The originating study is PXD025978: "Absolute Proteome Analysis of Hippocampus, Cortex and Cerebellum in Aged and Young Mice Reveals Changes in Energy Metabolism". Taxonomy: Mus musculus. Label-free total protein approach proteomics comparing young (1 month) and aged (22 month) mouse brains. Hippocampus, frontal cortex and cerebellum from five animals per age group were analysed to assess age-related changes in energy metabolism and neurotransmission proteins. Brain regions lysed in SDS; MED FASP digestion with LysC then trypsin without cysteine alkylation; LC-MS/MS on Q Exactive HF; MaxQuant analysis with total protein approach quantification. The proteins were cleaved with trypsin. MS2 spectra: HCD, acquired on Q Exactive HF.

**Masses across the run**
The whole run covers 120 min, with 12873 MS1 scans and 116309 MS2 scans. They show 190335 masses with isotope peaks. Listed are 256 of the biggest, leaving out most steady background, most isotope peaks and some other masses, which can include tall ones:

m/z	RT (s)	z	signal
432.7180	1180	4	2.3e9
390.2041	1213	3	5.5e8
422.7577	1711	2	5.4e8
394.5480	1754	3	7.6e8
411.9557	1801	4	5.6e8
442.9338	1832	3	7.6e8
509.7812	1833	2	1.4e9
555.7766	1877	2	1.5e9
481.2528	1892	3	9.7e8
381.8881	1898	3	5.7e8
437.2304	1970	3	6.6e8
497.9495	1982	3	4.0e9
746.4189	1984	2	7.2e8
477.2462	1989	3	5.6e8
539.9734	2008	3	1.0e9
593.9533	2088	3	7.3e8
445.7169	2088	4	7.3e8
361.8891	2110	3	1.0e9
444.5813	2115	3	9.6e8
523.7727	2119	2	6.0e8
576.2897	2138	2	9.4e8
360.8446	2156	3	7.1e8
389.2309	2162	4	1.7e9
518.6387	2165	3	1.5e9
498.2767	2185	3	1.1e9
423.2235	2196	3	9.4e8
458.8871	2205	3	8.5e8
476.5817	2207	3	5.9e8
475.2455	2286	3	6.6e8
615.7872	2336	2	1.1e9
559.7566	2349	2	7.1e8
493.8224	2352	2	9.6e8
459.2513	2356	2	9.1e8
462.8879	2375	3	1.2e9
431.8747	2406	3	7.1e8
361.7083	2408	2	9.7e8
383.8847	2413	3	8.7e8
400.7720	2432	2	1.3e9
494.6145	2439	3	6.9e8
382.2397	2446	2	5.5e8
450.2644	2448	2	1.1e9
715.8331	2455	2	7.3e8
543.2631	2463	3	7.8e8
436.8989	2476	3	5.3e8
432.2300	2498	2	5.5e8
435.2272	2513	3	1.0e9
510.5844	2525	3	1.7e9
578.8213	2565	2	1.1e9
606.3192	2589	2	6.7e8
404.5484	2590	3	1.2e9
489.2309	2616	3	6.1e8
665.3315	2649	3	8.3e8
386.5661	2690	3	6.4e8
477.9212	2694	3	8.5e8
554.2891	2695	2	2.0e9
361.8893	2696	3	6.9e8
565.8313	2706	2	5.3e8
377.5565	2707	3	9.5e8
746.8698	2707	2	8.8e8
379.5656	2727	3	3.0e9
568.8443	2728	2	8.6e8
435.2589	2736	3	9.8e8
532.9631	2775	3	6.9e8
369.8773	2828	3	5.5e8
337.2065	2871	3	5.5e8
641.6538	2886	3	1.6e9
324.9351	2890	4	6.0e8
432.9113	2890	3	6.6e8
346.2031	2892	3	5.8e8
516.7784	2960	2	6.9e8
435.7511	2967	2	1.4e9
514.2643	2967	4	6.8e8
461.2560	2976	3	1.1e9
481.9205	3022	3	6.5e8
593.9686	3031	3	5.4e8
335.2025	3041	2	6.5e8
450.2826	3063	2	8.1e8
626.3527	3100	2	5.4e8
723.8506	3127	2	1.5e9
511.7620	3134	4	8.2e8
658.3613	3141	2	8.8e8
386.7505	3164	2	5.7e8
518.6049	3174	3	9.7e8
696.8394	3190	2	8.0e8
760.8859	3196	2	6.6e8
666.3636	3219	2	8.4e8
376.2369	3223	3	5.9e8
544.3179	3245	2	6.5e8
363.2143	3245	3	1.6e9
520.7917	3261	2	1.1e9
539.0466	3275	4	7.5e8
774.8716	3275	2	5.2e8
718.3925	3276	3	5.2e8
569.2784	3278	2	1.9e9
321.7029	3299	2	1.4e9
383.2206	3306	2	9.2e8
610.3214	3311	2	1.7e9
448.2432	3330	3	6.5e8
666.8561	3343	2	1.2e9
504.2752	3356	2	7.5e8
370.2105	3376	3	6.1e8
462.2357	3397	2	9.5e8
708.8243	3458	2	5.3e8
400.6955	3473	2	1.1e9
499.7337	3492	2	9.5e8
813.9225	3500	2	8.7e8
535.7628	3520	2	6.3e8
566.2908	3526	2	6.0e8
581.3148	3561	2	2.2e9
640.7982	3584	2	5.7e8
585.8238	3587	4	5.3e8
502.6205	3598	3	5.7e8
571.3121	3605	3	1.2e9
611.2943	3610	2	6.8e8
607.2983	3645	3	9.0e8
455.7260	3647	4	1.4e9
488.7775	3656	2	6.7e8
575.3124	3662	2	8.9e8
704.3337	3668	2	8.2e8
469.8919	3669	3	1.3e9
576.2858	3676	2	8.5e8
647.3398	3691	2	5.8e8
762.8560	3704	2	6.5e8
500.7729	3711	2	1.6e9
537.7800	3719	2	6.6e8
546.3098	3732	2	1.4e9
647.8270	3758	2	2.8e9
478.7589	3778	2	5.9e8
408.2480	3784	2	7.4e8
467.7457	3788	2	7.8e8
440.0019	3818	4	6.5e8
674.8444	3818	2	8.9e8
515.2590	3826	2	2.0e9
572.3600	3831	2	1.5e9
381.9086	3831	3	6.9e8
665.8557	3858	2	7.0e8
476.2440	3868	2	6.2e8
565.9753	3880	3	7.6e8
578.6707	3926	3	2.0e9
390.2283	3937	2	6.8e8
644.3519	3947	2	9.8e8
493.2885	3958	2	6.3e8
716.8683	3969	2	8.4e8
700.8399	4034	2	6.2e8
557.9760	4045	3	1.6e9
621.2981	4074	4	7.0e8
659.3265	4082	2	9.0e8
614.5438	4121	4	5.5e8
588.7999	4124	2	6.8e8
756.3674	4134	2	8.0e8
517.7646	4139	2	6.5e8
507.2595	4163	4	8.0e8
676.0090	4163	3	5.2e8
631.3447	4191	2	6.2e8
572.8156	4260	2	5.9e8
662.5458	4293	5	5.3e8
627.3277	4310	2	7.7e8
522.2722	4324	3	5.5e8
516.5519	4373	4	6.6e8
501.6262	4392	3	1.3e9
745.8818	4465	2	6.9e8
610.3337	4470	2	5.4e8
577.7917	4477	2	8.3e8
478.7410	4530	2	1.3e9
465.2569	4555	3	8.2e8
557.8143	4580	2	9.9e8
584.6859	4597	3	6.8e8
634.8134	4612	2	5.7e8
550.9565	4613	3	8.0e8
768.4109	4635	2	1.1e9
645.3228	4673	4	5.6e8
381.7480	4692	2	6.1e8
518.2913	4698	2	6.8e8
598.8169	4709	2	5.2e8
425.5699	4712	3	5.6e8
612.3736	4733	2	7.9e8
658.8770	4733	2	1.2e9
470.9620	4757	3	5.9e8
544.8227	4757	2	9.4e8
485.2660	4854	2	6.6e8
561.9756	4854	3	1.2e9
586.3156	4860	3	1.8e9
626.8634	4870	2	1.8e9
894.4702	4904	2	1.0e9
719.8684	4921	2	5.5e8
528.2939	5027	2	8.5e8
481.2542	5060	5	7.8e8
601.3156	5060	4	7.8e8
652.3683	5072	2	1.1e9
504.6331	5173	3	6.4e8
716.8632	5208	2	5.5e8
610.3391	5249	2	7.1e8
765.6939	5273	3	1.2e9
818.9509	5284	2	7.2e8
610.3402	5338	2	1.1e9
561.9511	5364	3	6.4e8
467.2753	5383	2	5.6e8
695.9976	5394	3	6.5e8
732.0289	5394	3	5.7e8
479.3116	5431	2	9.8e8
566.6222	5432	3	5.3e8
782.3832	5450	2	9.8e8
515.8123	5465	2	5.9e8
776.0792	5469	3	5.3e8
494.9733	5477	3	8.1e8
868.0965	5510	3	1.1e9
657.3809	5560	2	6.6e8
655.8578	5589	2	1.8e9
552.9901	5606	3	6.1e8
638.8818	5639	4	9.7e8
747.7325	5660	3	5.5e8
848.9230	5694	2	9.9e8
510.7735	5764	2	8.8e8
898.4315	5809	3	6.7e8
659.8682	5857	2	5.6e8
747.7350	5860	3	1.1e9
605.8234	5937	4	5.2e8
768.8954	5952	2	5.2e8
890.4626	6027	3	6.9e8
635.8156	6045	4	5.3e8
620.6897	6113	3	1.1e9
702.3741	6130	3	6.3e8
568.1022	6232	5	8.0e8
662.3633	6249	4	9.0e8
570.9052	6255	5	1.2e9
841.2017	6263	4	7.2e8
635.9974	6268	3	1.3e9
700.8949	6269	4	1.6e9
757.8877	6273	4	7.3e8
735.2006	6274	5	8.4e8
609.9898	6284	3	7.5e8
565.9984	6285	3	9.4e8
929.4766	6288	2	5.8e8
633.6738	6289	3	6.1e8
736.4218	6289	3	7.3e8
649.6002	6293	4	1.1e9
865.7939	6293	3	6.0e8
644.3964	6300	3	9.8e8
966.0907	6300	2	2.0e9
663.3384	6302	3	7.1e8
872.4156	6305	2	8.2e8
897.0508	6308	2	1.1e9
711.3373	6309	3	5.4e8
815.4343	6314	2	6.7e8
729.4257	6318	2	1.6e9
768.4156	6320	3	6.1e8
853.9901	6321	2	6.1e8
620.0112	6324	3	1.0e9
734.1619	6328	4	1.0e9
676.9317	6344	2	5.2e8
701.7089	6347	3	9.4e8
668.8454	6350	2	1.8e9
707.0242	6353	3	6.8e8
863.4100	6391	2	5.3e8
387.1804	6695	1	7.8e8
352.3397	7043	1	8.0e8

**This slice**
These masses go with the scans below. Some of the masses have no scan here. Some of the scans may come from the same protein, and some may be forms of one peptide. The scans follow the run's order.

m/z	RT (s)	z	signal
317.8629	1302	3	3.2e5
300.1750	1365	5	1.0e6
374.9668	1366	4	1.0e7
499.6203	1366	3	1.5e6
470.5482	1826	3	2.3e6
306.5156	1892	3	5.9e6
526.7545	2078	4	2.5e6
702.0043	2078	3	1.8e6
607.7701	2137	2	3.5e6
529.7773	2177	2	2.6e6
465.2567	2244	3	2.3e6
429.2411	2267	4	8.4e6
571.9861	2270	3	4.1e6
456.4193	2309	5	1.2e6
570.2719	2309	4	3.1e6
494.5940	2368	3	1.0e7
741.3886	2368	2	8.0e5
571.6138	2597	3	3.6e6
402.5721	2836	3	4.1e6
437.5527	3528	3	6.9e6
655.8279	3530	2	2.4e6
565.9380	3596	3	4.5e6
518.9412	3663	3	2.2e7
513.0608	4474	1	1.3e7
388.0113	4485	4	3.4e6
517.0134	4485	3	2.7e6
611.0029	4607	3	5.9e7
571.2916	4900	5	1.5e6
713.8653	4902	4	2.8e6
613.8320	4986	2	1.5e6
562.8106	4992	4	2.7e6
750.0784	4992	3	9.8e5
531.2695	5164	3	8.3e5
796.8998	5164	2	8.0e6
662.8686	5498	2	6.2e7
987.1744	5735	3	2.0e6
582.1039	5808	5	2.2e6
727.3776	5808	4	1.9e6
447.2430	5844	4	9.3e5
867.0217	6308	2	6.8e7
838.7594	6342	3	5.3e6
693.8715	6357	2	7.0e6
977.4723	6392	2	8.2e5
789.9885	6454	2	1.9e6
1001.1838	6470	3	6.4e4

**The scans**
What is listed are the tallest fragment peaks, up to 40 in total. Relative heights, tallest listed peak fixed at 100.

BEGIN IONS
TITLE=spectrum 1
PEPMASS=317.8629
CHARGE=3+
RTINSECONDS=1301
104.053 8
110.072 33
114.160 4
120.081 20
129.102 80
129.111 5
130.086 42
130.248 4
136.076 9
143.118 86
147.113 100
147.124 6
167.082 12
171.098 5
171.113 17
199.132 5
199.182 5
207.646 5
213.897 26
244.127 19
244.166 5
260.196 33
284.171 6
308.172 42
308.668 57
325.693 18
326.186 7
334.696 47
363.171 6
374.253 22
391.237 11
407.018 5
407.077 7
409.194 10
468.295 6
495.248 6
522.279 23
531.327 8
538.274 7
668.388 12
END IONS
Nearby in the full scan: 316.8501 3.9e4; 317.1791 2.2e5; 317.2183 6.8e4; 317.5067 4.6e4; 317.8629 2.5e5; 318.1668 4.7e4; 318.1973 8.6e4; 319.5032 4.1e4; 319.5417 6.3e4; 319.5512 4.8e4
First choice: GIIHRDLK
Reliability: 75%
Also possible: GILHRDIK (confidence 20%)
These differ only by I and L, which have the same mass.
Assignments (best match): 147.11 = y1; 260.20 = y2; 531.33 = y4; 668.39 = y5; 334.70 = y5++; 391.24 = y6++; 171.11 = b2; 129.10 = y1-H2O; 130.09 = y1-NH3; 325.69 = y5-H2O++; 326.19 = y5-NH3++; 143.12 = a2; 409.19 = int HRD; 522.28 = int IHRD; 110.07 = imm(H)

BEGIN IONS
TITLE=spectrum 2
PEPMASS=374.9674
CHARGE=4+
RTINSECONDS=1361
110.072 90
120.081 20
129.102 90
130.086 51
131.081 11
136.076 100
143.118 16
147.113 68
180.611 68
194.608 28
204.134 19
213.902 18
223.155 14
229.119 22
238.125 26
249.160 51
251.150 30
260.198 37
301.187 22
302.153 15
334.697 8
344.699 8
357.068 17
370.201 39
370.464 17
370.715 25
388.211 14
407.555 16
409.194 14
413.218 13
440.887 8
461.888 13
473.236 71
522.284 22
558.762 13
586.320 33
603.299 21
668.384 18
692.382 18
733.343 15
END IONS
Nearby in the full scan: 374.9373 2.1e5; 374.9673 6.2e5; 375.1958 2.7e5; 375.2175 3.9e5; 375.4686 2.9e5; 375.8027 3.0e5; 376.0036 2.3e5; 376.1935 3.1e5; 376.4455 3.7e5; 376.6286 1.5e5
First choice: HLHSAGIIHRDLK
Reliability: 99%
Assignments: 147.11 = y1; 260.20 = y2; 668.38 = y5; 334.70 = y5++; 251.15 = b2; 388.21 = b3; 194.61 = b3++; 238.13 = b4++; 603.30 = b6; 302.15 = b6++; 413.22 = b11+++; 129.10 = y1-H2O; 130.09 = y1-NH3; 370.20 = b3-H2O; 229.12 = b4-H2O++; 223.16 = a2; 370.46 = precursor-H2O++++; 370.72 = precursor-NH3++++; 409.19 = int HRD; 110.07 = imm(H)

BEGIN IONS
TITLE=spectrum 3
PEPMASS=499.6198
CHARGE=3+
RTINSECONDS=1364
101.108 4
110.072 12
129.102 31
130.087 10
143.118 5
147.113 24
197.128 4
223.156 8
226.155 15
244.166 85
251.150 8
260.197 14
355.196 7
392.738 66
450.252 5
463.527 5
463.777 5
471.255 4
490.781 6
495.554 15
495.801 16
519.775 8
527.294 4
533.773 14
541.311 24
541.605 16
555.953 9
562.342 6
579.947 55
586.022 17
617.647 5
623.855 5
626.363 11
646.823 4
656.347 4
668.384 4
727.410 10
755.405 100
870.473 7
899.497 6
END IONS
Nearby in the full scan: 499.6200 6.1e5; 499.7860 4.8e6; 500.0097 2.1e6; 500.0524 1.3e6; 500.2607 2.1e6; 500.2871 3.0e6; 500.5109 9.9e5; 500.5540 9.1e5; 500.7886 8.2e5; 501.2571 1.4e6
Same neutral mass as scan 2, at another charge and at about the same time. Recurring here: that scan's b2, y1, y2 and y5.
First choice: HLHSAGIIHRDLK
Reliability: 70%
Also possible: anything else (confidence 30%)
Assignments: 147.11 = y1; 260.20 = y2; 668.38 = y5; 623.86 = y11++; 251.15 = b2; 129.10 = y1-H2O; 130.09 = y1-NH3; 223.16 = a2; 101.11 = imm(K); 110.07 = imm(H)

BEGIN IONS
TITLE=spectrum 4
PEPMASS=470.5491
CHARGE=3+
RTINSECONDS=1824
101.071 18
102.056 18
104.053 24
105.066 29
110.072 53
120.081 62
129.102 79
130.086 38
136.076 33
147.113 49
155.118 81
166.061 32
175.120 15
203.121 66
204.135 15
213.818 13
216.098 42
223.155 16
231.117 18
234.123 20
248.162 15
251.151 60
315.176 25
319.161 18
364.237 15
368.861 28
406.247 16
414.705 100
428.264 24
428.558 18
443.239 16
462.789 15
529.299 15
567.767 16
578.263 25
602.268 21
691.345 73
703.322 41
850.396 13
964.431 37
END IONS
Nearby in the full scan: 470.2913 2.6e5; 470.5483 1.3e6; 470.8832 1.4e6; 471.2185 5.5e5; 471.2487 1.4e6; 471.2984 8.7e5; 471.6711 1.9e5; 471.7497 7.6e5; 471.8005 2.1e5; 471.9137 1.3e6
First choice: VMSQNFTNCHTK
Reliability: 99%
Assignments: 147.11 = y1; 248.16 = y2; 602.27 = y5; 703.32 = y6; 850.40 = y7; 964.43 = y8; 231.12 = b2; 129.10 = y1-H2O; 130.09 = y1-NH3; 203.12 = a2; 101.07 = imm(Q); 104.05 = imm(M); 110.07 = imm(H); 120.08 = imm(F)

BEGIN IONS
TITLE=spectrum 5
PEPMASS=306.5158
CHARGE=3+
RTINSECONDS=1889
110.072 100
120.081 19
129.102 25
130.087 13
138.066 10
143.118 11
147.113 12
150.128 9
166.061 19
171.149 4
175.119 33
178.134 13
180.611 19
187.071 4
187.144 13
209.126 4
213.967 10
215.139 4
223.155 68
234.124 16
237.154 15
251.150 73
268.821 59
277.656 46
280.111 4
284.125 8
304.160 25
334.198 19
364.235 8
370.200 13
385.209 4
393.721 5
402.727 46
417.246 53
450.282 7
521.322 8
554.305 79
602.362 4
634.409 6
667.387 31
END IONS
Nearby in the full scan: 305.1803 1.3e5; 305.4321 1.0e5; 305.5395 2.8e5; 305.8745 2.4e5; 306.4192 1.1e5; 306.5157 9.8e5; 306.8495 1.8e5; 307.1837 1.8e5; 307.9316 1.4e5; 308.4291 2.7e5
First choice: LHLHLER
Reliability: 99%
Assignments: 175.12 = y1; 304.16 = y2; 417.25 = y3; 209.13 = y3++; 554.31 = y4; 277.66 = y4++; 667.39 = y5; 334.20 = y5++; 402.73 = y6++; 268.82 = y6+++; 251.15 = b2; 364.24 = b3; 393.72 = y6-H2O++; 223.16 = a2; 110.07 = imm(H)

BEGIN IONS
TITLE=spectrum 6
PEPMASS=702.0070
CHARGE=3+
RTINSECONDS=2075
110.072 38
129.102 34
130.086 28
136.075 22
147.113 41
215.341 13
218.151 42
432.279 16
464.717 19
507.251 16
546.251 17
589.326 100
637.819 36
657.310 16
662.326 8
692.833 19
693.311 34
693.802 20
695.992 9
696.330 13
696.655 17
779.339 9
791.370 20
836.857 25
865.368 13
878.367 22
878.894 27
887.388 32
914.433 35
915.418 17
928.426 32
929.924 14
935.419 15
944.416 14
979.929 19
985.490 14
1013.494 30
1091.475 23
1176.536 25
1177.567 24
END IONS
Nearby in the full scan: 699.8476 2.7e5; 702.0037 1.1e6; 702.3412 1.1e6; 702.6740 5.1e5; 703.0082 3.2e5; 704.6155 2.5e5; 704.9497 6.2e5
First choice: RETTGTGPNVYHEN(deam)DTIAK
Reliability: 98%
Assignments: 147.11 = y1; 218.15 = y2; 432.28 = y4; 662.33 = y6; 791.37 = y7; 928.43 = y8; 464.72 = y8++; 1091.48 = y9; 546.25 = y9++; 914.43 = b9; 1013.49 = b10; 507.25 = b10++; 1176.54 = b11; 657.31 = b12++; 779.34 = b14++; 836.86 = b15++; 887.39 = b16++; 129.10 = y1-H2O; 130.09 = y1-NH3; 692.83 = y12-NH3++; 878.37 = b16-H2O++; 935.42 = b17-NH3++; 695.99 = precursor-H2O+++; 696.33 = precursor-NH3+++; 110.07 = imm(H); 136.08 = imm(Y)

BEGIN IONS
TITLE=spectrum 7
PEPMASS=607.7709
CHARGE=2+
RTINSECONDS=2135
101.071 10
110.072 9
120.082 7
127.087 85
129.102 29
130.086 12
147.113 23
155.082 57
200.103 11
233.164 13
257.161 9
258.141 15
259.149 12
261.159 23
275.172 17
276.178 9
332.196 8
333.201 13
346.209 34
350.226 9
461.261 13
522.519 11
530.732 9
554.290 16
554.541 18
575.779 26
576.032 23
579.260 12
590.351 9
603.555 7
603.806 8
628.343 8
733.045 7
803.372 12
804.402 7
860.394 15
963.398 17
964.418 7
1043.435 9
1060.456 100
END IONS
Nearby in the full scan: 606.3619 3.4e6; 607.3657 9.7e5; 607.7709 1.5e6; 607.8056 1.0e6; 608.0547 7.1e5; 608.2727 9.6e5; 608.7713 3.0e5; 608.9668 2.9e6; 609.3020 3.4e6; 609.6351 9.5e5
First choice: GPPCGPVNCNEK
Reliability: 99%
Assignments: 147.11 = y1; 803.37 = y7; 860.39 = y8; 963.40 = y9; 1060.46 = y10; 530.73 = y10++; 579.26 = y11++; 155.08 = b2; 129.10 = y1-H2O; 130.09 = y1-NH3; 258.14 = y2-H2O; 1043.44 = y10-NH3; 127.09 = a2

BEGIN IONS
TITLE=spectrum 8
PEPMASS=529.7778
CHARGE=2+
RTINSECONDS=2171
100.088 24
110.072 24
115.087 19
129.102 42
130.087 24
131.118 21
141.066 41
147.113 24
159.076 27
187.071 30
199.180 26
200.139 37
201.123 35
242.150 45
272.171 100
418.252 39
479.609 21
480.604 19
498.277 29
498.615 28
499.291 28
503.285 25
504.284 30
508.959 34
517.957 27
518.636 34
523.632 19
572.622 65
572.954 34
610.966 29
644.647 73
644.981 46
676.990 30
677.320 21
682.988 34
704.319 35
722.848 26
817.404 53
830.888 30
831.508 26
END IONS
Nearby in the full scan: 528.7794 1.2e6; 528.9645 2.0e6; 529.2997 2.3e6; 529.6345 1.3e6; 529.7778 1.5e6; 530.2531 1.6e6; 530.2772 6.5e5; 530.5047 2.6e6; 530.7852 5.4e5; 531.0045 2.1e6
First choice: LQLSGPSDNK
Reliability: 90%
Assignments: 147.11 = y1; 704.32 = y7; 817.40 = y8; 242.15 = b2; 499.29 = b5; 129.10 = y1-H2O; 130.09 = y1-NH3

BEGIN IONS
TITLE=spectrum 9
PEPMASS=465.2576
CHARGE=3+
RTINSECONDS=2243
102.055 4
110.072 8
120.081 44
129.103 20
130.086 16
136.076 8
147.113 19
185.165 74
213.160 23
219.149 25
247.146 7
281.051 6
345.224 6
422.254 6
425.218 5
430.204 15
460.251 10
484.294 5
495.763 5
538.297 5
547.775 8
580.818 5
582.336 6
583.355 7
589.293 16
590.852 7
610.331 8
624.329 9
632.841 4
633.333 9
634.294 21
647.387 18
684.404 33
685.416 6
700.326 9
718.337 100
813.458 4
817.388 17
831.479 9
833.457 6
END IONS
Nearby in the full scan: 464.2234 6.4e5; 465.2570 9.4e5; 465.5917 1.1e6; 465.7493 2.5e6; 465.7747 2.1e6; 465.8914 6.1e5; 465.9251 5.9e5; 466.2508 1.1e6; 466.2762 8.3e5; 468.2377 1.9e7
First choice: RGESFGISRIGSK
Reliability: 99%
Assignments: 147.11 = y1; 647.39 = y6; 430.20 = b4; 634.29 = b6; 495.76 = b9++; 580.82 = b11++; 624.33 = b12++; 129.10 = y1-H2O; 130.09 = y1-NH3; 610.33 = y12-H2O++; 817.39 = b8-NH3; 102.06 = imm(E); 120.08 = imm(F)

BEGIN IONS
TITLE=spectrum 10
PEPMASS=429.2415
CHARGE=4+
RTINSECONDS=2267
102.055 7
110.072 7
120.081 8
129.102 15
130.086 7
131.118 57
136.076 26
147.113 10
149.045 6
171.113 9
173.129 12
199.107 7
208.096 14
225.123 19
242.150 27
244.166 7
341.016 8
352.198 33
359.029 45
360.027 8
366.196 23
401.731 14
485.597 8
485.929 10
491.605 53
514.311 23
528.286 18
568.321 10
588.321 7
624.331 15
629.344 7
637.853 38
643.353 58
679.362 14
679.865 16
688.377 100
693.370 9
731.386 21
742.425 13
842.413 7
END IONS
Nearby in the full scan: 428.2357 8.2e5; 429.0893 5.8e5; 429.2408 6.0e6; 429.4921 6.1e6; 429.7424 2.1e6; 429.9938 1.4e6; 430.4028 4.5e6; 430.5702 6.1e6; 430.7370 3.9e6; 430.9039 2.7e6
First choice: LQPTVRNYVENRPK
Reliability: 99%
Assignments: 147.11 = y1; 244.17 = y2; 514.31 = y4; 643.35 = y5; 742.43 = y6; 588.32 = y9++; 637.85 = y10++; 688.38 = y11++; 491.61 = y12+++; 242.15 = b2; 129.10 = y1-H2O; 130.09 = y1-NH3; 629.34 = y10-NH3++; 679.87 = y11-NH3++; 225.12 = b2-NH3; 171.11 = int PT-CO; 199.11 = int PT; 568.32 = int PTVRN; 731.39 = int PTVRNY; 102.06 = imm(E); 136.08 = imm(Y)

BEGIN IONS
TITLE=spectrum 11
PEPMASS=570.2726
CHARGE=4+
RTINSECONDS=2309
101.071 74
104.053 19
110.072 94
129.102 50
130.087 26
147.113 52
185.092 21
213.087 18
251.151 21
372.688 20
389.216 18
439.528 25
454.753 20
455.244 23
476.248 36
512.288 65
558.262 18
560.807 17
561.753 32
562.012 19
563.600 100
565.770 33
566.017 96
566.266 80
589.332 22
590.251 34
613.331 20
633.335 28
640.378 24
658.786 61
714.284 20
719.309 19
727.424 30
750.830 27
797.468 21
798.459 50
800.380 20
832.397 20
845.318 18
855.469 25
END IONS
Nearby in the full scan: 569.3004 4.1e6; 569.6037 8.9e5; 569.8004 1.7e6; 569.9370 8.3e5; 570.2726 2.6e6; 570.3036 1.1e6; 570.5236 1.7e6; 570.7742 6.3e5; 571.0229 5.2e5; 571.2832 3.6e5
First choice: QEGHNLGLLHGDMDQSERNK
Reliability: 90%
Assignments: 147.11 = y1; 633.34 = y5; 561.75 = y9++; 590.25 = y10++; 658.79 = y11++; 439.53 = y11+++; 800.38 = y14++; 129.10 = y1-H2O; 130.09 = y1-NH3; 372.69 = y6-NH3++; 719.31 = b7-NH3; 832.40 = b8-NH3; 750.83 = b14-NH3++; 101.07 = a1; 565.77 = precursor-H2O++++; 566.02 = precursor-NH3++++; 251.15 = int LH; 104.05 = imm(M); 110.07 = imm(H); 566.27 = precursor-NH3++++ M+1

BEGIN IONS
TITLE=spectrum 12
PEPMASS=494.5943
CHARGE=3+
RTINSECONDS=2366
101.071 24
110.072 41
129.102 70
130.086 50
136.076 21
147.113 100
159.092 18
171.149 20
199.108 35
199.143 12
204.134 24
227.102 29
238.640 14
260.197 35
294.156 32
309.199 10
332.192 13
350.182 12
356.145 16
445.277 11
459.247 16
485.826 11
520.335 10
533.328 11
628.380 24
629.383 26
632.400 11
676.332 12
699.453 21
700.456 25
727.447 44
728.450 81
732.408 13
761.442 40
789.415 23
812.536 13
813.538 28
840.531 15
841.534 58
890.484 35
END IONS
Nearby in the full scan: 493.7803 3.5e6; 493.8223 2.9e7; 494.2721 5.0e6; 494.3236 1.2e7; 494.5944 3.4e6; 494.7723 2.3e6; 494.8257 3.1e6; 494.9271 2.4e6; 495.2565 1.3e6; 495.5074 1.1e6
First choice: HLAHQYTWIQGK
Reliability: 99%
Assignments: 147.11 = y1; 204.13 = y2; 332.19 = y3; 445.28 = y4; 732.41 = y6; 459.25 = b4; 294.16 = b5++; 129.10 = y1-H2O; 130.09 = y1-NH3; 101.07 = imm(Q); 110.07 = imm(H); 136.08 = imm(Y); 159.09 = imm(W)

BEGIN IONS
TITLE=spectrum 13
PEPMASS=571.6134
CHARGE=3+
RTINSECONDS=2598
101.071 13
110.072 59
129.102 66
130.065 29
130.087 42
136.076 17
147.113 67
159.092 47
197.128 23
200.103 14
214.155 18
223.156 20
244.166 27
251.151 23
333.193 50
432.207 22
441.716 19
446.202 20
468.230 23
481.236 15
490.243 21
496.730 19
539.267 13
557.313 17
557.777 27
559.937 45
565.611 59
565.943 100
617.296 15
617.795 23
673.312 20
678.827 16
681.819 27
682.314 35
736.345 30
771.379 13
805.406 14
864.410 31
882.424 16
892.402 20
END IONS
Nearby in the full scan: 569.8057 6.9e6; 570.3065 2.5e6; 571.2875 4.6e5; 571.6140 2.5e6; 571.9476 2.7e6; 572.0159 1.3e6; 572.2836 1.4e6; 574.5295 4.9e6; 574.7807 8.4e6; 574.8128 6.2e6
First choice: QLDEREHTIEEWK
Reliability: 90%
Assignments: 147.11 = y1; 333.19 = y2; 805.41 = y6; 678.83 = y10++; 736.35 = y11++; 129.10 = y1-H2O; 130.09 = y1-NH3; 446.20 = b7-NH3++; 496.73 = b8-NH3++; 617.30 = b10-H2O++; 617.80 = b10-NH3++; 681.82 = b11-H2O++; 682.31 = b11-NH3++; 101.07 = a1; 214.16 = a2; 565.61 = precursor-H2O+++; 565.94 = precursor-NH3+++; 110.07 = imm(H); 159.09 = imm(W)

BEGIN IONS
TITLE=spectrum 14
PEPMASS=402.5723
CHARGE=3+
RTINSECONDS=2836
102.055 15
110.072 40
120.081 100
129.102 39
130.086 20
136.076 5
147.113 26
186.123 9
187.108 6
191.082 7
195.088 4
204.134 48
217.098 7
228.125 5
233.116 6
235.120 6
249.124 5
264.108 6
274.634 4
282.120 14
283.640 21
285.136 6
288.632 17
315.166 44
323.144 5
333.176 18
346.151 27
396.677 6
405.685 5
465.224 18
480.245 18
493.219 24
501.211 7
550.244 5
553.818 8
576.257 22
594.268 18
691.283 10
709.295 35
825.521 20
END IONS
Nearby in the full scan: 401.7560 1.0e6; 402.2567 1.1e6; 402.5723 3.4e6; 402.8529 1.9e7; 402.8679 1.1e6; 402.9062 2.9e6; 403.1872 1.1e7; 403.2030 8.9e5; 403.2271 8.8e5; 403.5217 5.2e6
First choice: VSGHPNIIQLK
Reliability: 90%
Assignments: 147.11 = y1; 825.52 = y7; 553.82 = y10++; 187.11 = b2; 129.10 = y1-H2O; 130.09 = y1-NH3; 110.07 = imm(H)

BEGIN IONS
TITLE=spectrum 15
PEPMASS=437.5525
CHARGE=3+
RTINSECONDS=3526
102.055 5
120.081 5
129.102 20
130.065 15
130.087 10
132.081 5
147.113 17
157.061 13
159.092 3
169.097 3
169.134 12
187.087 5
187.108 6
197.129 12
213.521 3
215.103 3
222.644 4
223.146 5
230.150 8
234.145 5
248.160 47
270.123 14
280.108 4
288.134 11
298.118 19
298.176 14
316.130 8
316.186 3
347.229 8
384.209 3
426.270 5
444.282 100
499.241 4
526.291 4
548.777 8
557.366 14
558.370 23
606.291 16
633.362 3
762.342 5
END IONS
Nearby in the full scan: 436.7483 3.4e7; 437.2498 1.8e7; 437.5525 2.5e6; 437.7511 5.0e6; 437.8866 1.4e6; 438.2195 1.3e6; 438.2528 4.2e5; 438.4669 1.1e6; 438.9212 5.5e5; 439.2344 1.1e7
First choice: VDVFREDLCSK
Reliability: 98%
Assignments: 147.11 = y1; 234.15 = y2; 499.24 = y8++; 548.78 = y9++; 606.29 = y10++; 215.10 = b2; 129.10 = y1-H2O; 130.09 = y1-NH3; 187.11 = a2; 102.06 = imm(E); 120.08 = imm(F)

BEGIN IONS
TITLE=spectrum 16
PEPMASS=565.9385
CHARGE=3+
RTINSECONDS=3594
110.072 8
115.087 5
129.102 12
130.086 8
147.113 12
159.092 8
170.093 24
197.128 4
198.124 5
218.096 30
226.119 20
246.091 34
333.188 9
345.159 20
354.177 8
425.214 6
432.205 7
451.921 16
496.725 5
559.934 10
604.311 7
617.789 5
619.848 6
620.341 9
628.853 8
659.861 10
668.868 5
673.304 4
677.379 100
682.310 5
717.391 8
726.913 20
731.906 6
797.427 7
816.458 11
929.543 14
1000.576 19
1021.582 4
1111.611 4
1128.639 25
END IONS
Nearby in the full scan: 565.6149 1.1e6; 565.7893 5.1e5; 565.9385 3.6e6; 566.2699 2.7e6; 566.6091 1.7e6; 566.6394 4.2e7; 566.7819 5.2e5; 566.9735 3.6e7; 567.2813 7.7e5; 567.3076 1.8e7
First choice: (pyro)-QLDEREHTIEEWK
Reliability: 90%
Assignments: 147.11 = y1; 496.73 = b8++; 617.79 = b10++; 682.31 = b11++; 129.10 = y1-H2O; 130.09 = y1-NH3; 673.30 = b11-H2O++; 197.13 = a2; 559.93 = precursor-H2O+++; 110.07 = imm(H); 159.09 = imm(W)
Apparently also in the isolation window: NMVPQQALVIRDGEK, 3+, precursor 566.64. Ions: 246.09 = b2; 345.16 = b3; 717.39 = y6; 816.46 = y7; 929.54 = y8; 1000.58 = y9; 1128.64 = y10

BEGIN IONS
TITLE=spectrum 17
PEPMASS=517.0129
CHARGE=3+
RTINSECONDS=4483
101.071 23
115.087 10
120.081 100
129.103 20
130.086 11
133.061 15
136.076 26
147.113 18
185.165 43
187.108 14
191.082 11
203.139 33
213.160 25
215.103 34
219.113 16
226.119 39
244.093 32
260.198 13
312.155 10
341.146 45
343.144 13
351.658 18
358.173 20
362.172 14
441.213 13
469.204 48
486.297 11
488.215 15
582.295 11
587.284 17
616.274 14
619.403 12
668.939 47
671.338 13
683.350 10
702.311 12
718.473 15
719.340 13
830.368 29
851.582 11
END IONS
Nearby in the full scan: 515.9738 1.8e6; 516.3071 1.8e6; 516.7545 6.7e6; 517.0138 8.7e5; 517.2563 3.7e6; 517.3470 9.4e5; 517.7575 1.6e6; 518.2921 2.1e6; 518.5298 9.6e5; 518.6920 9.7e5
First choice: IVVLLQRLKPEIK
Reliability: 99%
Assignments: 147.11 = y1; 260.20 = y2; 486.30 = y4; 619.40 = y10++; 668.94 = y11++; 718.47 = y12++; 213.16 = b2; 129.10 = y1-H2O; 130.09 = y1-NH3; 185.17 = a2; 101.07 = imm(Q)

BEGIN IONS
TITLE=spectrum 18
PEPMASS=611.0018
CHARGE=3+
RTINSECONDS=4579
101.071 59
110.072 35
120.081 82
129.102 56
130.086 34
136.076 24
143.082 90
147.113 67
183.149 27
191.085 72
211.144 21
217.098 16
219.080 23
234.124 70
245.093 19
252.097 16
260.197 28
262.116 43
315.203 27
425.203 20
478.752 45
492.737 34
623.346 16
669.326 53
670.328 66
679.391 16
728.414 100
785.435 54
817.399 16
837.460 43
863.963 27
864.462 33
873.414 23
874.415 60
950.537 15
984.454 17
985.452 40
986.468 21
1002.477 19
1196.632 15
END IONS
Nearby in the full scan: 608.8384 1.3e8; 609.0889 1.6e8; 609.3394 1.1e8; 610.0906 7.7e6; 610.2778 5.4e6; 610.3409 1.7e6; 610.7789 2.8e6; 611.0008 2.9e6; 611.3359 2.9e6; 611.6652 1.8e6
First choice: none found

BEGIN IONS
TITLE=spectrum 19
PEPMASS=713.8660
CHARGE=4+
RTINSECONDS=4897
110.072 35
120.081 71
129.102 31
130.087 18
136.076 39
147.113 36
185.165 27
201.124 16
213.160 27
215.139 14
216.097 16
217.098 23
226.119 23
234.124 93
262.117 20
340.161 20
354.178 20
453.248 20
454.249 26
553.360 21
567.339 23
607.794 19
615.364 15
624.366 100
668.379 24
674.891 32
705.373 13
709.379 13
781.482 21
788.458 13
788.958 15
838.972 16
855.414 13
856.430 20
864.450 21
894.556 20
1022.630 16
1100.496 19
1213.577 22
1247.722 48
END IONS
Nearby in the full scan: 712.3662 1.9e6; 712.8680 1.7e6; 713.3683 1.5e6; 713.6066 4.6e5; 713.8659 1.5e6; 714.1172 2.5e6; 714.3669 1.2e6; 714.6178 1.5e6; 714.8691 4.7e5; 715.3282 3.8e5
First choice: NFYNEHEEITNLTPQQLIDLRHK
Reliability: 99%
Assignments: 147.11 = y1; 553.36 = y4; 668.38 = y5; 781.48 = y6; 894.56 = y7; 1022.63 = y8; 1247.72 = y10; 624.37 = y10++; 674.89 = y11++; 788.46 = y13++; 838.97 = y14++; 864.45 = y21+++; 262.12 = b2; 129.10 = y1-H2O; 130.09 = y1-NH3; 615.36 = y10-H2O++; 234.12 = a2; 215.14 = int IT; 216.10 = int TN; 226.12 = int PQ; 354.18 = int PQQ; 110.07 = imm(H); 120.08 = imm(F); 136.08 = imm(Y); 788.96 = y13++ M+1

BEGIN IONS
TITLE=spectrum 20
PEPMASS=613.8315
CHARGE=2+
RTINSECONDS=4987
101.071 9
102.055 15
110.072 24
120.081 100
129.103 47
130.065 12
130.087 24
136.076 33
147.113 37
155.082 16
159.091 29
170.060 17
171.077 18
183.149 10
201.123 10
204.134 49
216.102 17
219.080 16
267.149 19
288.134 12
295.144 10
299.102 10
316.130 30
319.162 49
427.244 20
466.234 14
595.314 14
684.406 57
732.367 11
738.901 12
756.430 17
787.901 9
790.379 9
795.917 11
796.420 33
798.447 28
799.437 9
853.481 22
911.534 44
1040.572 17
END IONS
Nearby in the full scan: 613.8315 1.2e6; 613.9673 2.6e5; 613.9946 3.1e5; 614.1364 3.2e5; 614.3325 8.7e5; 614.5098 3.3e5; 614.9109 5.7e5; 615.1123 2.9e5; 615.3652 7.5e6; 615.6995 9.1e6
First choice: WELNPEIVAR
Reliability: 90%
Assignments: 684.41 = y6; 798.45 = y7; 911.53 = y8; 1040.57 = y9; 316.13 = b2; 288.13 = a2; 102.06 = imm(E); 159.09 = imm(W)

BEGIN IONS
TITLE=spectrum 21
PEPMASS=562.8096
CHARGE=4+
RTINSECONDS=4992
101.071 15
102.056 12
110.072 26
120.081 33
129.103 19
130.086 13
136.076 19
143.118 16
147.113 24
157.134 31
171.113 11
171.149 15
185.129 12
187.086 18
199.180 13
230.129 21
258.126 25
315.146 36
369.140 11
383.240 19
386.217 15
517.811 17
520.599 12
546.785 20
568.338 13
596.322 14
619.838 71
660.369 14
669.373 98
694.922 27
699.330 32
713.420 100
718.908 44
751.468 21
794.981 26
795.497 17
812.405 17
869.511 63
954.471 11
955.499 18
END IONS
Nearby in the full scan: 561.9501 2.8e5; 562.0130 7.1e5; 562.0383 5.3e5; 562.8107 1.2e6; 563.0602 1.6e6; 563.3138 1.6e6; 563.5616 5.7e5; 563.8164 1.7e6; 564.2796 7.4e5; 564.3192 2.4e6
First choice: ALQEGAEIVVCTPGRLIDHVK
Reliability: 90%
Assignments: 147.11 = y1; 383.24 = y3; 517.81 = y9++; 568.34 = y10++; 619.84 = y11++; 669.37 = y12++; 718.91 = y13++; 185.13 = b2; 699.33 = b7; 129.10 = y1-H2O; 130.09 = y1-NH3; 660.37 = y12-H2O++; 157.13 = a2; 101.07 = imm(Q); 102.06 = imm(E); 110.07 = imm(H)

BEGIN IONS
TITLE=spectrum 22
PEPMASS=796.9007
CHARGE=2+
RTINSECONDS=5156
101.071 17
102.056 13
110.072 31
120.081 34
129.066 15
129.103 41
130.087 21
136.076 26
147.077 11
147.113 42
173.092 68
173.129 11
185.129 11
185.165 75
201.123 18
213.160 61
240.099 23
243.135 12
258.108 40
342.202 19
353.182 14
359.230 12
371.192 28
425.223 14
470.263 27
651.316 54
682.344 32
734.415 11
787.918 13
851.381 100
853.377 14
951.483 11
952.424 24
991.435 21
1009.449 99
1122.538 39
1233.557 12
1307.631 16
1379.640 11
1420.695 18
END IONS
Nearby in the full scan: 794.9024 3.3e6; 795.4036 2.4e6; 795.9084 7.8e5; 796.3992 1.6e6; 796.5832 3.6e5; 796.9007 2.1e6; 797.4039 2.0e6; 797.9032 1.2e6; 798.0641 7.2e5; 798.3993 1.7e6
First choice: VIEQLGTPCPEFMK as its M+1 isotope
Reliability: 99%
Assignments: 147.11 = y1; 425.22 = y3; 651.32 = y5; 851.38 = y7; 952.42 = y8; 1009.45 = y9; 1122.54 = y10; 1379.64 = y12; 213.16 = b2; 342.20 = b3; 470.26 = b4; 129.10 = y1-H2O; 130.09 = y1-NH3; 991.44 = y9-H2O; 1233.56 = y11-NH3; 185.17 = a2; 240.10 = int EQ-H2O; 243.14 = int IE; 258.11 = int EQ; 353.18 = int IEQ-H2O; 371.19 = int IEQ; 101.07 = imm(Q); 102.06 = imm(E); 120.08 = imm(F)

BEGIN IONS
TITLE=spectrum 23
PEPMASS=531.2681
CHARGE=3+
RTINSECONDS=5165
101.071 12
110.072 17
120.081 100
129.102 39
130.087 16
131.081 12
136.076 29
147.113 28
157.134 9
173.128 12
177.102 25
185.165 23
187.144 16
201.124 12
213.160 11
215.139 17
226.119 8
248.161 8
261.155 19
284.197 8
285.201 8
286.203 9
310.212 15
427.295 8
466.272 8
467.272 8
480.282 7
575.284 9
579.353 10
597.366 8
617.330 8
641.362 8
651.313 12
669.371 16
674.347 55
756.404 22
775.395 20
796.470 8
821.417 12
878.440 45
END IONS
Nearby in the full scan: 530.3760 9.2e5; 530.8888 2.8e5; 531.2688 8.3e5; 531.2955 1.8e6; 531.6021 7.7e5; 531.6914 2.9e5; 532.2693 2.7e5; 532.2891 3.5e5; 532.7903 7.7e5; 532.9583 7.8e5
First choice: VIEQLGTPCPEFMK
Reliability: 60%
Also possible: anything else (confidence 40%)
Assignments: 147.11 = y1; 651.31 = y5; 213.16 = b2; 129.10 = y1-H2O; 130.09 = y1-NH3; 185.17 = a2; 101.07 = imm(Q); 120.08 = imm(F)

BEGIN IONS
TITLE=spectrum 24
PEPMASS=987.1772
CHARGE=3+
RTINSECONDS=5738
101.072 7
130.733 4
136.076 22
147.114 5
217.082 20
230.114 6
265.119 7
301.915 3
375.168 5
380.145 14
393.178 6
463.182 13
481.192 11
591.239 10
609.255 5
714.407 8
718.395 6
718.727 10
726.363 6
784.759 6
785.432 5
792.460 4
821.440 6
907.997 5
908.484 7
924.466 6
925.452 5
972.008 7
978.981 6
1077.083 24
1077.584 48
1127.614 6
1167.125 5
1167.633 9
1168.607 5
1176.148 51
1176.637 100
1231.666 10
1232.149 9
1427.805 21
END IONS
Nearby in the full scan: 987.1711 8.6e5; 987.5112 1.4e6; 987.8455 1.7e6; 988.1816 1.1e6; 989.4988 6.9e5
First choice: SEYTQPTPIQCQGVPVALSGRDMIGIAK
Reliability: 90%
Assignments: 147.11 = y1; 1231.67 = y12; 1427.81 = y14; 714.41 = y14++; 792.46 = y16++; 908.00 = y18++; 972.01 = y19++; 1077.08 = y21++; 1127.61 = y22++; 1176.15 = y23++; 217.08 = b2; 380.15 = b3; 481.19 = b4; 609.26 = b5; 1167.13 = y23-H2O++; 1167.63 = y23-NH3++; 463.18 = b4-H2O; 591.24 = b5-H2O; 230.11 = int TQ; 265.12 = int YT; 375.17 = int YTQ-H2O; 393.18 = int YTQ; 101.07 = imm(Q); 136.08 = imm(Y); 1077.58 = y21++ M+1

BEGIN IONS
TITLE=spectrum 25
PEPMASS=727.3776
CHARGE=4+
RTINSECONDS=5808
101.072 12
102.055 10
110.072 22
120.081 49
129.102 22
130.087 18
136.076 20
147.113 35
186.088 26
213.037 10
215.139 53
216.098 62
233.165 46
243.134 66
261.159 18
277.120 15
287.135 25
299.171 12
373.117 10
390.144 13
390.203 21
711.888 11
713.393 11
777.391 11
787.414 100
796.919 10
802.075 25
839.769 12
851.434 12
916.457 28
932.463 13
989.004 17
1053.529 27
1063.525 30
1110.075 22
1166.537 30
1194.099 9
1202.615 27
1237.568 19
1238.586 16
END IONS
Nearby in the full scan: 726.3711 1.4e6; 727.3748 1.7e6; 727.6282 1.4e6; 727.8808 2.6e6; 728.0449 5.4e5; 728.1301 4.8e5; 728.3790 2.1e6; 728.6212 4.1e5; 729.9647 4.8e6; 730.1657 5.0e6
First choice: IEFIGQIELYYDRGNHHEFVSLVK
Reliability: 90%
Assignments: 147.11 = y1; 711.89 = y12++; 932.46 = y15++; 989.00 = y16++; 1053.53 = y17++; 1110.08 = y18++; 1202.62 = y20++; 802.08 = y20+++; 839.77 = y21+++; 243.13 = b2; 390.20 = b3; 129.10 = y1-H2O; 130.09 = y1-NH3; 1194.10 = y20-NH3++; 215.14 = a2; 186.09 = int GQ; 233.17 = int FI-CO; 261.16 = int FI; 277.12 = int EF; 299.17 = int IGQ; 101.07 = imm(Q); 102.06 = imm(E); 110.07 = imm(H); 120.08 = imm(F); 136.08 = imm(Y)

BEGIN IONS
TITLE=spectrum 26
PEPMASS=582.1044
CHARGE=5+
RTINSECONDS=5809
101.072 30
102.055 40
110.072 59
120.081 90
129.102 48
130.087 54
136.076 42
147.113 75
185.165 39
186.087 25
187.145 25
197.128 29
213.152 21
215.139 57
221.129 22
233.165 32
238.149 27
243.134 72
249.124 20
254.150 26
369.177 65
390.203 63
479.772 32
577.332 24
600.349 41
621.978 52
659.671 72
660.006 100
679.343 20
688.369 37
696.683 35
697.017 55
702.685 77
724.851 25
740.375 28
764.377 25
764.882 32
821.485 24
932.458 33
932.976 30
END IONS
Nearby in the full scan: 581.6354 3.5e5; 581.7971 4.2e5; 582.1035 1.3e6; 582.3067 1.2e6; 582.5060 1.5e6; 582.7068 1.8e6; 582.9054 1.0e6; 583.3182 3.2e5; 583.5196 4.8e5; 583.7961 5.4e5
Same neutral mass as scan 25, at another charge and at about the same time. Recurring here: that scan's b2, b3, y1 and y15++.
First choice: IEFIGQIELYYDRGNHHEFVSLVK
Reliability: 90%
Assignments: 147.11 = y1; 479.77 = y8++; 932.46 = y15++; 621.98 = y15+++; 659.67 = y16+++; 702.69 = y17+++; 740.38 = y18+++; 243.13 = b2; 390.20 = b3; 688.37 = b6; 129.10 = y1-H2O; 130.09 = y1-NH3; 215.14 = a2; 186.09 = int GQ; 101.07 = imm(Q); 102.06 = imm(E); 110.07 = imm(H); 120.08 = imm(F); 136.08 = imm(Y); 660.01 = y16+++ M+1

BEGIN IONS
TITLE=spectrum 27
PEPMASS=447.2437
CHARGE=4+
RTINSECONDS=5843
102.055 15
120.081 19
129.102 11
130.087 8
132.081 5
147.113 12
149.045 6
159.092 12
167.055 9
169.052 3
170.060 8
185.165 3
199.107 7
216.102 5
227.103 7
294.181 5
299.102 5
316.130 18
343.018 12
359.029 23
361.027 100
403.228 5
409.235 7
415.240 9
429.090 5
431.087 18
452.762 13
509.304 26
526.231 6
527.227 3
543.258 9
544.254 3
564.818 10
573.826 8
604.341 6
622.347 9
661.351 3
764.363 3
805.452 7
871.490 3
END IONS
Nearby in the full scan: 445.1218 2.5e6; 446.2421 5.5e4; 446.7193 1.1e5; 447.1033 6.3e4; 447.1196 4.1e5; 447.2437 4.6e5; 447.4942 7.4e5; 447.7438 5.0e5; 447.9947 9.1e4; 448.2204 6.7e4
First choice: WELNPEIVARHFFK
Reliability: 99%
Assignments: 147.11 = y1; 294.18 = y2; 805.45 = y6; 403.23 = y6++; 452.76 = y7++; 509.30 = y8++; 573.83 = y9++; 622.35 = y10++; 415.24 = y10+++; 316.13 = b2; 543.26 = b4; 129.10 = y1-H2O; 130.09 = y1-NH3; 564.82 = y9-H2O++; 526.23 = b4-NH3; 102.06 = imm(E); 120.08 = imm(F); 159.09 = imm(W)

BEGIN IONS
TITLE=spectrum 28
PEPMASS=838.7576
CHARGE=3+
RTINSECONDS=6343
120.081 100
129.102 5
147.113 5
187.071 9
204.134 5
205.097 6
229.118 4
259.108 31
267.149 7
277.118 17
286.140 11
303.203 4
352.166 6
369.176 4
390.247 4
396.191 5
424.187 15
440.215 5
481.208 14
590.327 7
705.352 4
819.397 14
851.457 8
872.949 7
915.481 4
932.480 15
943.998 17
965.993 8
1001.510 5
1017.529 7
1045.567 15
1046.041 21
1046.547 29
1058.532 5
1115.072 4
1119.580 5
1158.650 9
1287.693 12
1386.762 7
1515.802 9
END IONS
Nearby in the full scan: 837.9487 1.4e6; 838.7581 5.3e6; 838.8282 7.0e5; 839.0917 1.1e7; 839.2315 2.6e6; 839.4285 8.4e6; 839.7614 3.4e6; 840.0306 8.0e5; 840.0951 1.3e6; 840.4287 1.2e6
First choice: (ac)-SFFGFGQSVEVEILLNDAESRK
Reliability: 99%
Assignments: 147.11 = y1; 390.25 = y3; 590.33 = y5; 705.35 = y6; 819.40 = y7; 932.48 = y8; 1045.57 = y9; 1158.65 = y10; 1287.69 = y11; 1386.76 = y12; 1515.80 = y13; 851.46 = y15++; 915.48 = y16++; 944.00 = y17++; 1017.53 = y18++; 1046.04 = y19++; 1119.58 = y20++; 277.12 = b2; 424.19 = b3; 481.21 = b4; 129.10 = y1-H2O; 259.11 = b2-H2O; 396.19 = a3; 187.07 = int DA; 205.10 = int FG; 229.12 = int VE; 352.17 = int FFG; 120.08 = imm(F); 1046.55 = y19++ M+1

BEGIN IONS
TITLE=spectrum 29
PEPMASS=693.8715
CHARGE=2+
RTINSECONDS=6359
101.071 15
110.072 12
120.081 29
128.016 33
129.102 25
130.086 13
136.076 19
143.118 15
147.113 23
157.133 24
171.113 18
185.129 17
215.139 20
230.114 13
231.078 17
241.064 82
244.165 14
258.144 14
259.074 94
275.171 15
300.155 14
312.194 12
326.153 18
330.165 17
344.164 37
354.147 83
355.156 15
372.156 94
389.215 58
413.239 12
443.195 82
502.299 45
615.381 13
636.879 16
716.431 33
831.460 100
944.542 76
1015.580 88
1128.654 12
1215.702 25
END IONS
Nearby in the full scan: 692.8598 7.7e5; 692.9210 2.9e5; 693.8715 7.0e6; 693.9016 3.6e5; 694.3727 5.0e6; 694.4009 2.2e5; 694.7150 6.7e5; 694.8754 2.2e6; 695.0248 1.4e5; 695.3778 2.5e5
First choice: QIAENIESINQK
Reliability: 85%
Also possible: anything else (confidence 15%)
Assignments: 147.11 = y1; 275.17 = y2; 389.22 = y3; 502.30 = y4; 831.46 = y7; 129.10 = y1-H2O; 130.09 = y1-NH3; 258.14 = y2-NH3; 101.07 = a1; 330.17 = int IES

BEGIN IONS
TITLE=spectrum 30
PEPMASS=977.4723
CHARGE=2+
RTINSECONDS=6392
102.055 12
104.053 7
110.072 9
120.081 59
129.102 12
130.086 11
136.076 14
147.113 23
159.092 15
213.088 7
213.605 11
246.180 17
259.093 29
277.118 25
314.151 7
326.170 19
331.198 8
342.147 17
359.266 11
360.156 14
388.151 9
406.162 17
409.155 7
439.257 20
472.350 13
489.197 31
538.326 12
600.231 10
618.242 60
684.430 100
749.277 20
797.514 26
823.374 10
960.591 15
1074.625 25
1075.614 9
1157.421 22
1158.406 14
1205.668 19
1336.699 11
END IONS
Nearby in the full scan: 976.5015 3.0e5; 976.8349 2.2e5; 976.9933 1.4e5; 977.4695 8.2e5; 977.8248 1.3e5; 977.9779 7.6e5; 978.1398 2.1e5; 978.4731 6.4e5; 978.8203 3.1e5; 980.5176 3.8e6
First choice: (pyro)-QTFEEMMNYIPDLIVK
Reliability: 99%
Assignments: 147.11 = y1; 246.18 = y2; 359.27 = y3; 472.35 = y4; 684.43 = y6; 797.51 = y7; 960.59 = y8; 1074.63 = y9; 1205.67 = y10; 1336.70 = y11; 213.09 = b2; 360.16 = b3; 489.20 = b4; 618.24 = b5; 749.28 = b6; 1157.42 = b9; 129.10 = y1-H2O; 130.09 = y1-NH3; 342.15 = b3-H2O; 600.23 = b5-H2O; 259.09 = int EE; 277.12 = int FE; 326.17 = int IPD; 388.15 = int FEE-H2O; 406.16 = int FEE; 409.16 = int MNY; 439.26 = int IPDL; 538.33 = int PDLIV; 102.06 = imm(E); 104.05 = imm(M); 120.08 = imm(F); 136.08 = imm(Y)

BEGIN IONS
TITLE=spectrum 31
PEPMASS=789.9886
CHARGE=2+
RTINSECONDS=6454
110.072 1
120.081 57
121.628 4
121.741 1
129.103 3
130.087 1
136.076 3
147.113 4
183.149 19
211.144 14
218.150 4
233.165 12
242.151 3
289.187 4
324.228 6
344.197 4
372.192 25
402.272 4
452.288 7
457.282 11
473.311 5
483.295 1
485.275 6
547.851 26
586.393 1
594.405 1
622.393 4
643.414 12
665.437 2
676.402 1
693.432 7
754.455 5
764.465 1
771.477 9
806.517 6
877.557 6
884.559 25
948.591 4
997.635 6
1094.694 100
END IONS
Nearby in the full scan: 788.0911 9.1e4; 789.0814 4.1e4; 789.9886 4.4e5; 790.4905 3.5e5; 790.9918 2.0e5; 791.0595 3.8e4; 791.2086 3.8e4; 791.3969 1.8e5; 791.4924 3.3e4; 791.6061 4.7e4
First choice: (pyro)-QIFIPILQGLALAAK
Reliability: 99%
Assignments: 147.11 = y1; 218.15 = y2; 289.19 = y3; 402.27 = y4; 473.31 = y5; 586.39 = y6; 643.41 = y7; 771.48 = y8; 884.56 = y9; 997.64 = y10; 1094.69 = y11; 547.85 = y11++; 372.19 = b3; 485.28 = b4; 129.10 = y1-H2O; 130.09 = y1-NH3; 344.20 = a3; 457.28 = a4; 183.15 = int IP-CO; 211.14 = int IP; 242.15 = int LQ; 324.23 = int IPI; 452.29 = int PILQ; 622.39 = int PILQGL; 120.08 = imm(F)

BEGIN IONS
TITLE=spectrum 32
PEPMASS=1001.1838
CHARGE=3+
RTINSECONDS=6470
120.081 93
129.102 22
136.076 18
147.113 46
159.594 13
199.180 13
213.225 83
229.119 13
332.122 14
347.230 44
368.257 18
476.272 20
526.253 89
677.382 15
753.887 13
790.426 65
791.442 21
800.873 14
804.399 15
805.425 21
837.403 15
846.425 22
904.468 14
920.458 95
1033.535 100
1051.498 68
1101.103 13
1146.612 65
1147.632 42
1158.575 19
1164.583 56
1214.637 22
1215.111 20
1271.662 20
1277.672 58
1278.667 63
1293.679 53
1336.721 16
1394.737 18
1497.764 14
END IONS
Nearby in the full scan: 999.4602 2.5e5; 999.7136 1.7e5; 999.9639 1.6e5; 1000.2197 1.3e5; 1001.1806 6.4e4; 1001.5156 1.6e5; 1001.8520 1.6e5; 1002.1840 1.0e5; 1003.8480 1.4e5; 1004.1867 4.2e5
First choice: (pyro)-QFVRYINM(ox)LINDTTFLLDESLESLK
Reliability: 99%
Assignments: 147.11 = y1; 347.23 = y3; 476.27 = y4; 805.43 = y7; 920.46 = y8; 1033.54 = y9; 1146.61 = y10; 1293.68 = y11; 1394.74 = y12; 790.43 = b6; 904.47 = b7; 1051.50 = b8; 526.25 = b8++; 1164.58 = b9; 1277.67 = b10; 753.89 = b12++; 804.40 = b13++; 129.10 = y1-H2O; 846.43 = b14-NH3++; 229.12 = int LD; 120.08 = imm(F); 136.08 = imm(Y); 1278.67 = b10 M+1

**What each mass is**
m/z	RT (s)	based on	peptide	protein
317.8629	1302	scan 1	GIIHRDLK (I or L uncertain)	Mapk10 (or a close relative)
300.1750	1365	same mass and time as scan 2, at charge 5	HLHSAGIIHRDLK	Mapk10 (or a close relative)
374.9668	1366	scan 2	HLHSAGIIHRDLK	Mapk10 (or a close relative)
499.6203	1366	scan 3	HLHSAGIIHRDLK (uncertain)	Mapk10 (or a close relative), if the peptide is right
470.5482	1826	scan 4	VMSQNFTNCHTK	G3bp1
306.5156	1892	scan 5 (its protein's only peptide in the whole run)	LHLHLER	Sez6l (rests on one peptide)
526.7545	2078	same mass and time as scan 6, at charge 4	RETTGTGPNVYHEN(deam)DTIAK	Vps26b
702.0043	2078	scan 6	RETTGTGPNVYHEN(deam)DTIAK	Vps26b
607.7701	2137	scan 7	GPPCGPVNCNEK	Psme1
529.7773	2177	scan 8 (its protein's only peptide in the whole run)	LQLSGPSDNK	Fam171a2 (rests on one peptide)
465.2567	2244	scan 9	RGESFGISRIGSK	Snx14
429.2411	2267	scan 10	LQPTVRNYVENRPK	Mapk10 (or a close relative)
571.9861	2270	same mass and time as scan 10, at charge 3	LQPTVRNYVENRPK	Mapk10 (or a close relative)
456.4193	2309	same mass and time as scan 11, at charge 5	QEGHNLGLLHGDMDQSERNK	Ddx42
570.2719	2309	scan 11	QEGHNLGLLHGDMDQSERNK	Ddx42
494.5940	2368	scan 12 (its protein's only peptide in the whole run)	HLAHQYTWIQGK	Cd38 (rests on one peptide)
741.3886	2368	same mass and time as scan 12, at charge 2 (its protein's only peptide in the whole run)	HLAHQYTWIQGK	Cd38 (rests on one peptide)
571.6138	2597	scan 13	QLDEREHTIEEWK	Mapk10 (or a close relative)
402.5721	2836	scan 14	VSGHPNIIQLK	Phkg1
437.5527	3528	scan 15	VDVFREDLCSK	Psme1
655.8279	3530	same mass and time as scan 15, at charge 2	VDVFREDLCSK	Psme1
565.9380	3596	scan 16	(pyro)-QLDEREHTIEEWK	Mapk10 (or a close relative)
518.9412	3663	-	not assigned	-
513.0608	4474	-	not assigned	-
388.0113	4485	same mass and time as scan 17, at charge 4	IVVLLQRLKPEIK	Psme1
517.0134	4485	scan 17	IVVLLQRLKPEIK	Psme1
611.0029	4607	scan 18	not assigned	-
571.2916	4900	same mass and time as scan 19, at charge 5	NFYNEHEEITNLTPQQLIDLRHK	Ddx42
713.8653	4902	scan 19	NFYNEHEEITNLTPQQLIDLRHK	Ddx42
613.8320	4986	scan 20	WELNPEIVAR	Mrpl9
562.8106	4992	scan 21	ALQEGAEIVVCTPGRLIDHVK	Ddx42
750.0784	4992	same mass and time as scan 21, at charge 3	ALQEGAEIVVCTPGRLIDHVK	Ddx42
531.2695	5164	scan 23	VIEQLGTPCPEFMK (uncertain)	Mapk10 (or a close relative), if the peptide is right
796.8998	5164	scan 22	VIEQLGTPCPEFMK as its M+1 isotope	Mapk10 (or a close relative)
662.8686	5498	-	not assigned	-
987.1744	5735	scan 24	SEYTQPTPIQCQGVPVALSGRDMIGIAK	Ddx42
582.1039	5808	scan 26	IEFIGQIELYYDRGNHHEFVSLVK	Vps26b
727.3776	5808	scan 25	IEFIGQIELYYDRGNHHEFVSLVK	Vps26b
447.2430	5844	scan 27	WELNPEIVARHFFK	Mrpl9
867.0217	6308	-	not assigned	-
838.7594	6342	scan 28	(ac)-SFFGFGQSVEVEILLNDAESRK	Vps26b
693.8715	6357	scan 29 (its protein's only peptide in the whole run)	QIAENIESINQK	Nek10 (rests on one peptide)
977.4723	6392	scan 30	(pyro)-QTFEEMMNYIPDLIVK	Snx14
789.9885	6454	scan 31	(pyro)-QIFIPILQGLALAAK	Ube4b
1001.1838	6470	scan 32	(pyro)-QFVRYINM(ox)LINDTTFLLDESLESLK	Ube4b

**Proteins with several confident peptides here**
- Scans 1, 2, 10, 13, 16 and 22: 5 peptides of Stress-activated protein kinase JNK (Mapk10, Q80W82). These scans cover residues 179-191, 275-288, 290-303 and 379-391 of its 422 residues. Each could also come from a close relative. Scans 3 and 23 may belong here too.
- Scans 6, 25, 26 and 28: 3 peptides of Vacuolar protein sorting-associated protein 26B (Vps26b, Q8C0E2). These scans cover residues 2-23, 68-91 and 212-230 of its 336 residues.
- Scans 7, 15 and 17: 3 peptides of Proteasome activator complex subunit 1 (Psme1, P97371). These scans cover residues 14-24 and 98-122 of its 249 residues.
- Scans 9 and 30: 2 peptides of Sorting nexin-14 (Snx14, Q8BHY8). These scans cover residues 515-527 and 892-907 of its 964 residues.
- Scans 11, 19, 21 and 24: 4 peptides of ATP-dependent RNA helicase DDX42 (Ddx42, Q810A7). These scans cover residues 216-238, 271-298, 372-392 and 520-539 of its 929 residues.
- Scans 20 and 27: 2 peptides of Large ribosomal subunit protein bL9m (Mrpl9, Q99N94). These scans cover residues 179-192 of its 265 residues.
- Scans 31 and 32: 2 peptides of Ubiquitin conjugation factor E4 B (Ube4b, Q9ES00). These scans cover residues 389-403 and 893-917 of its 1173 residues.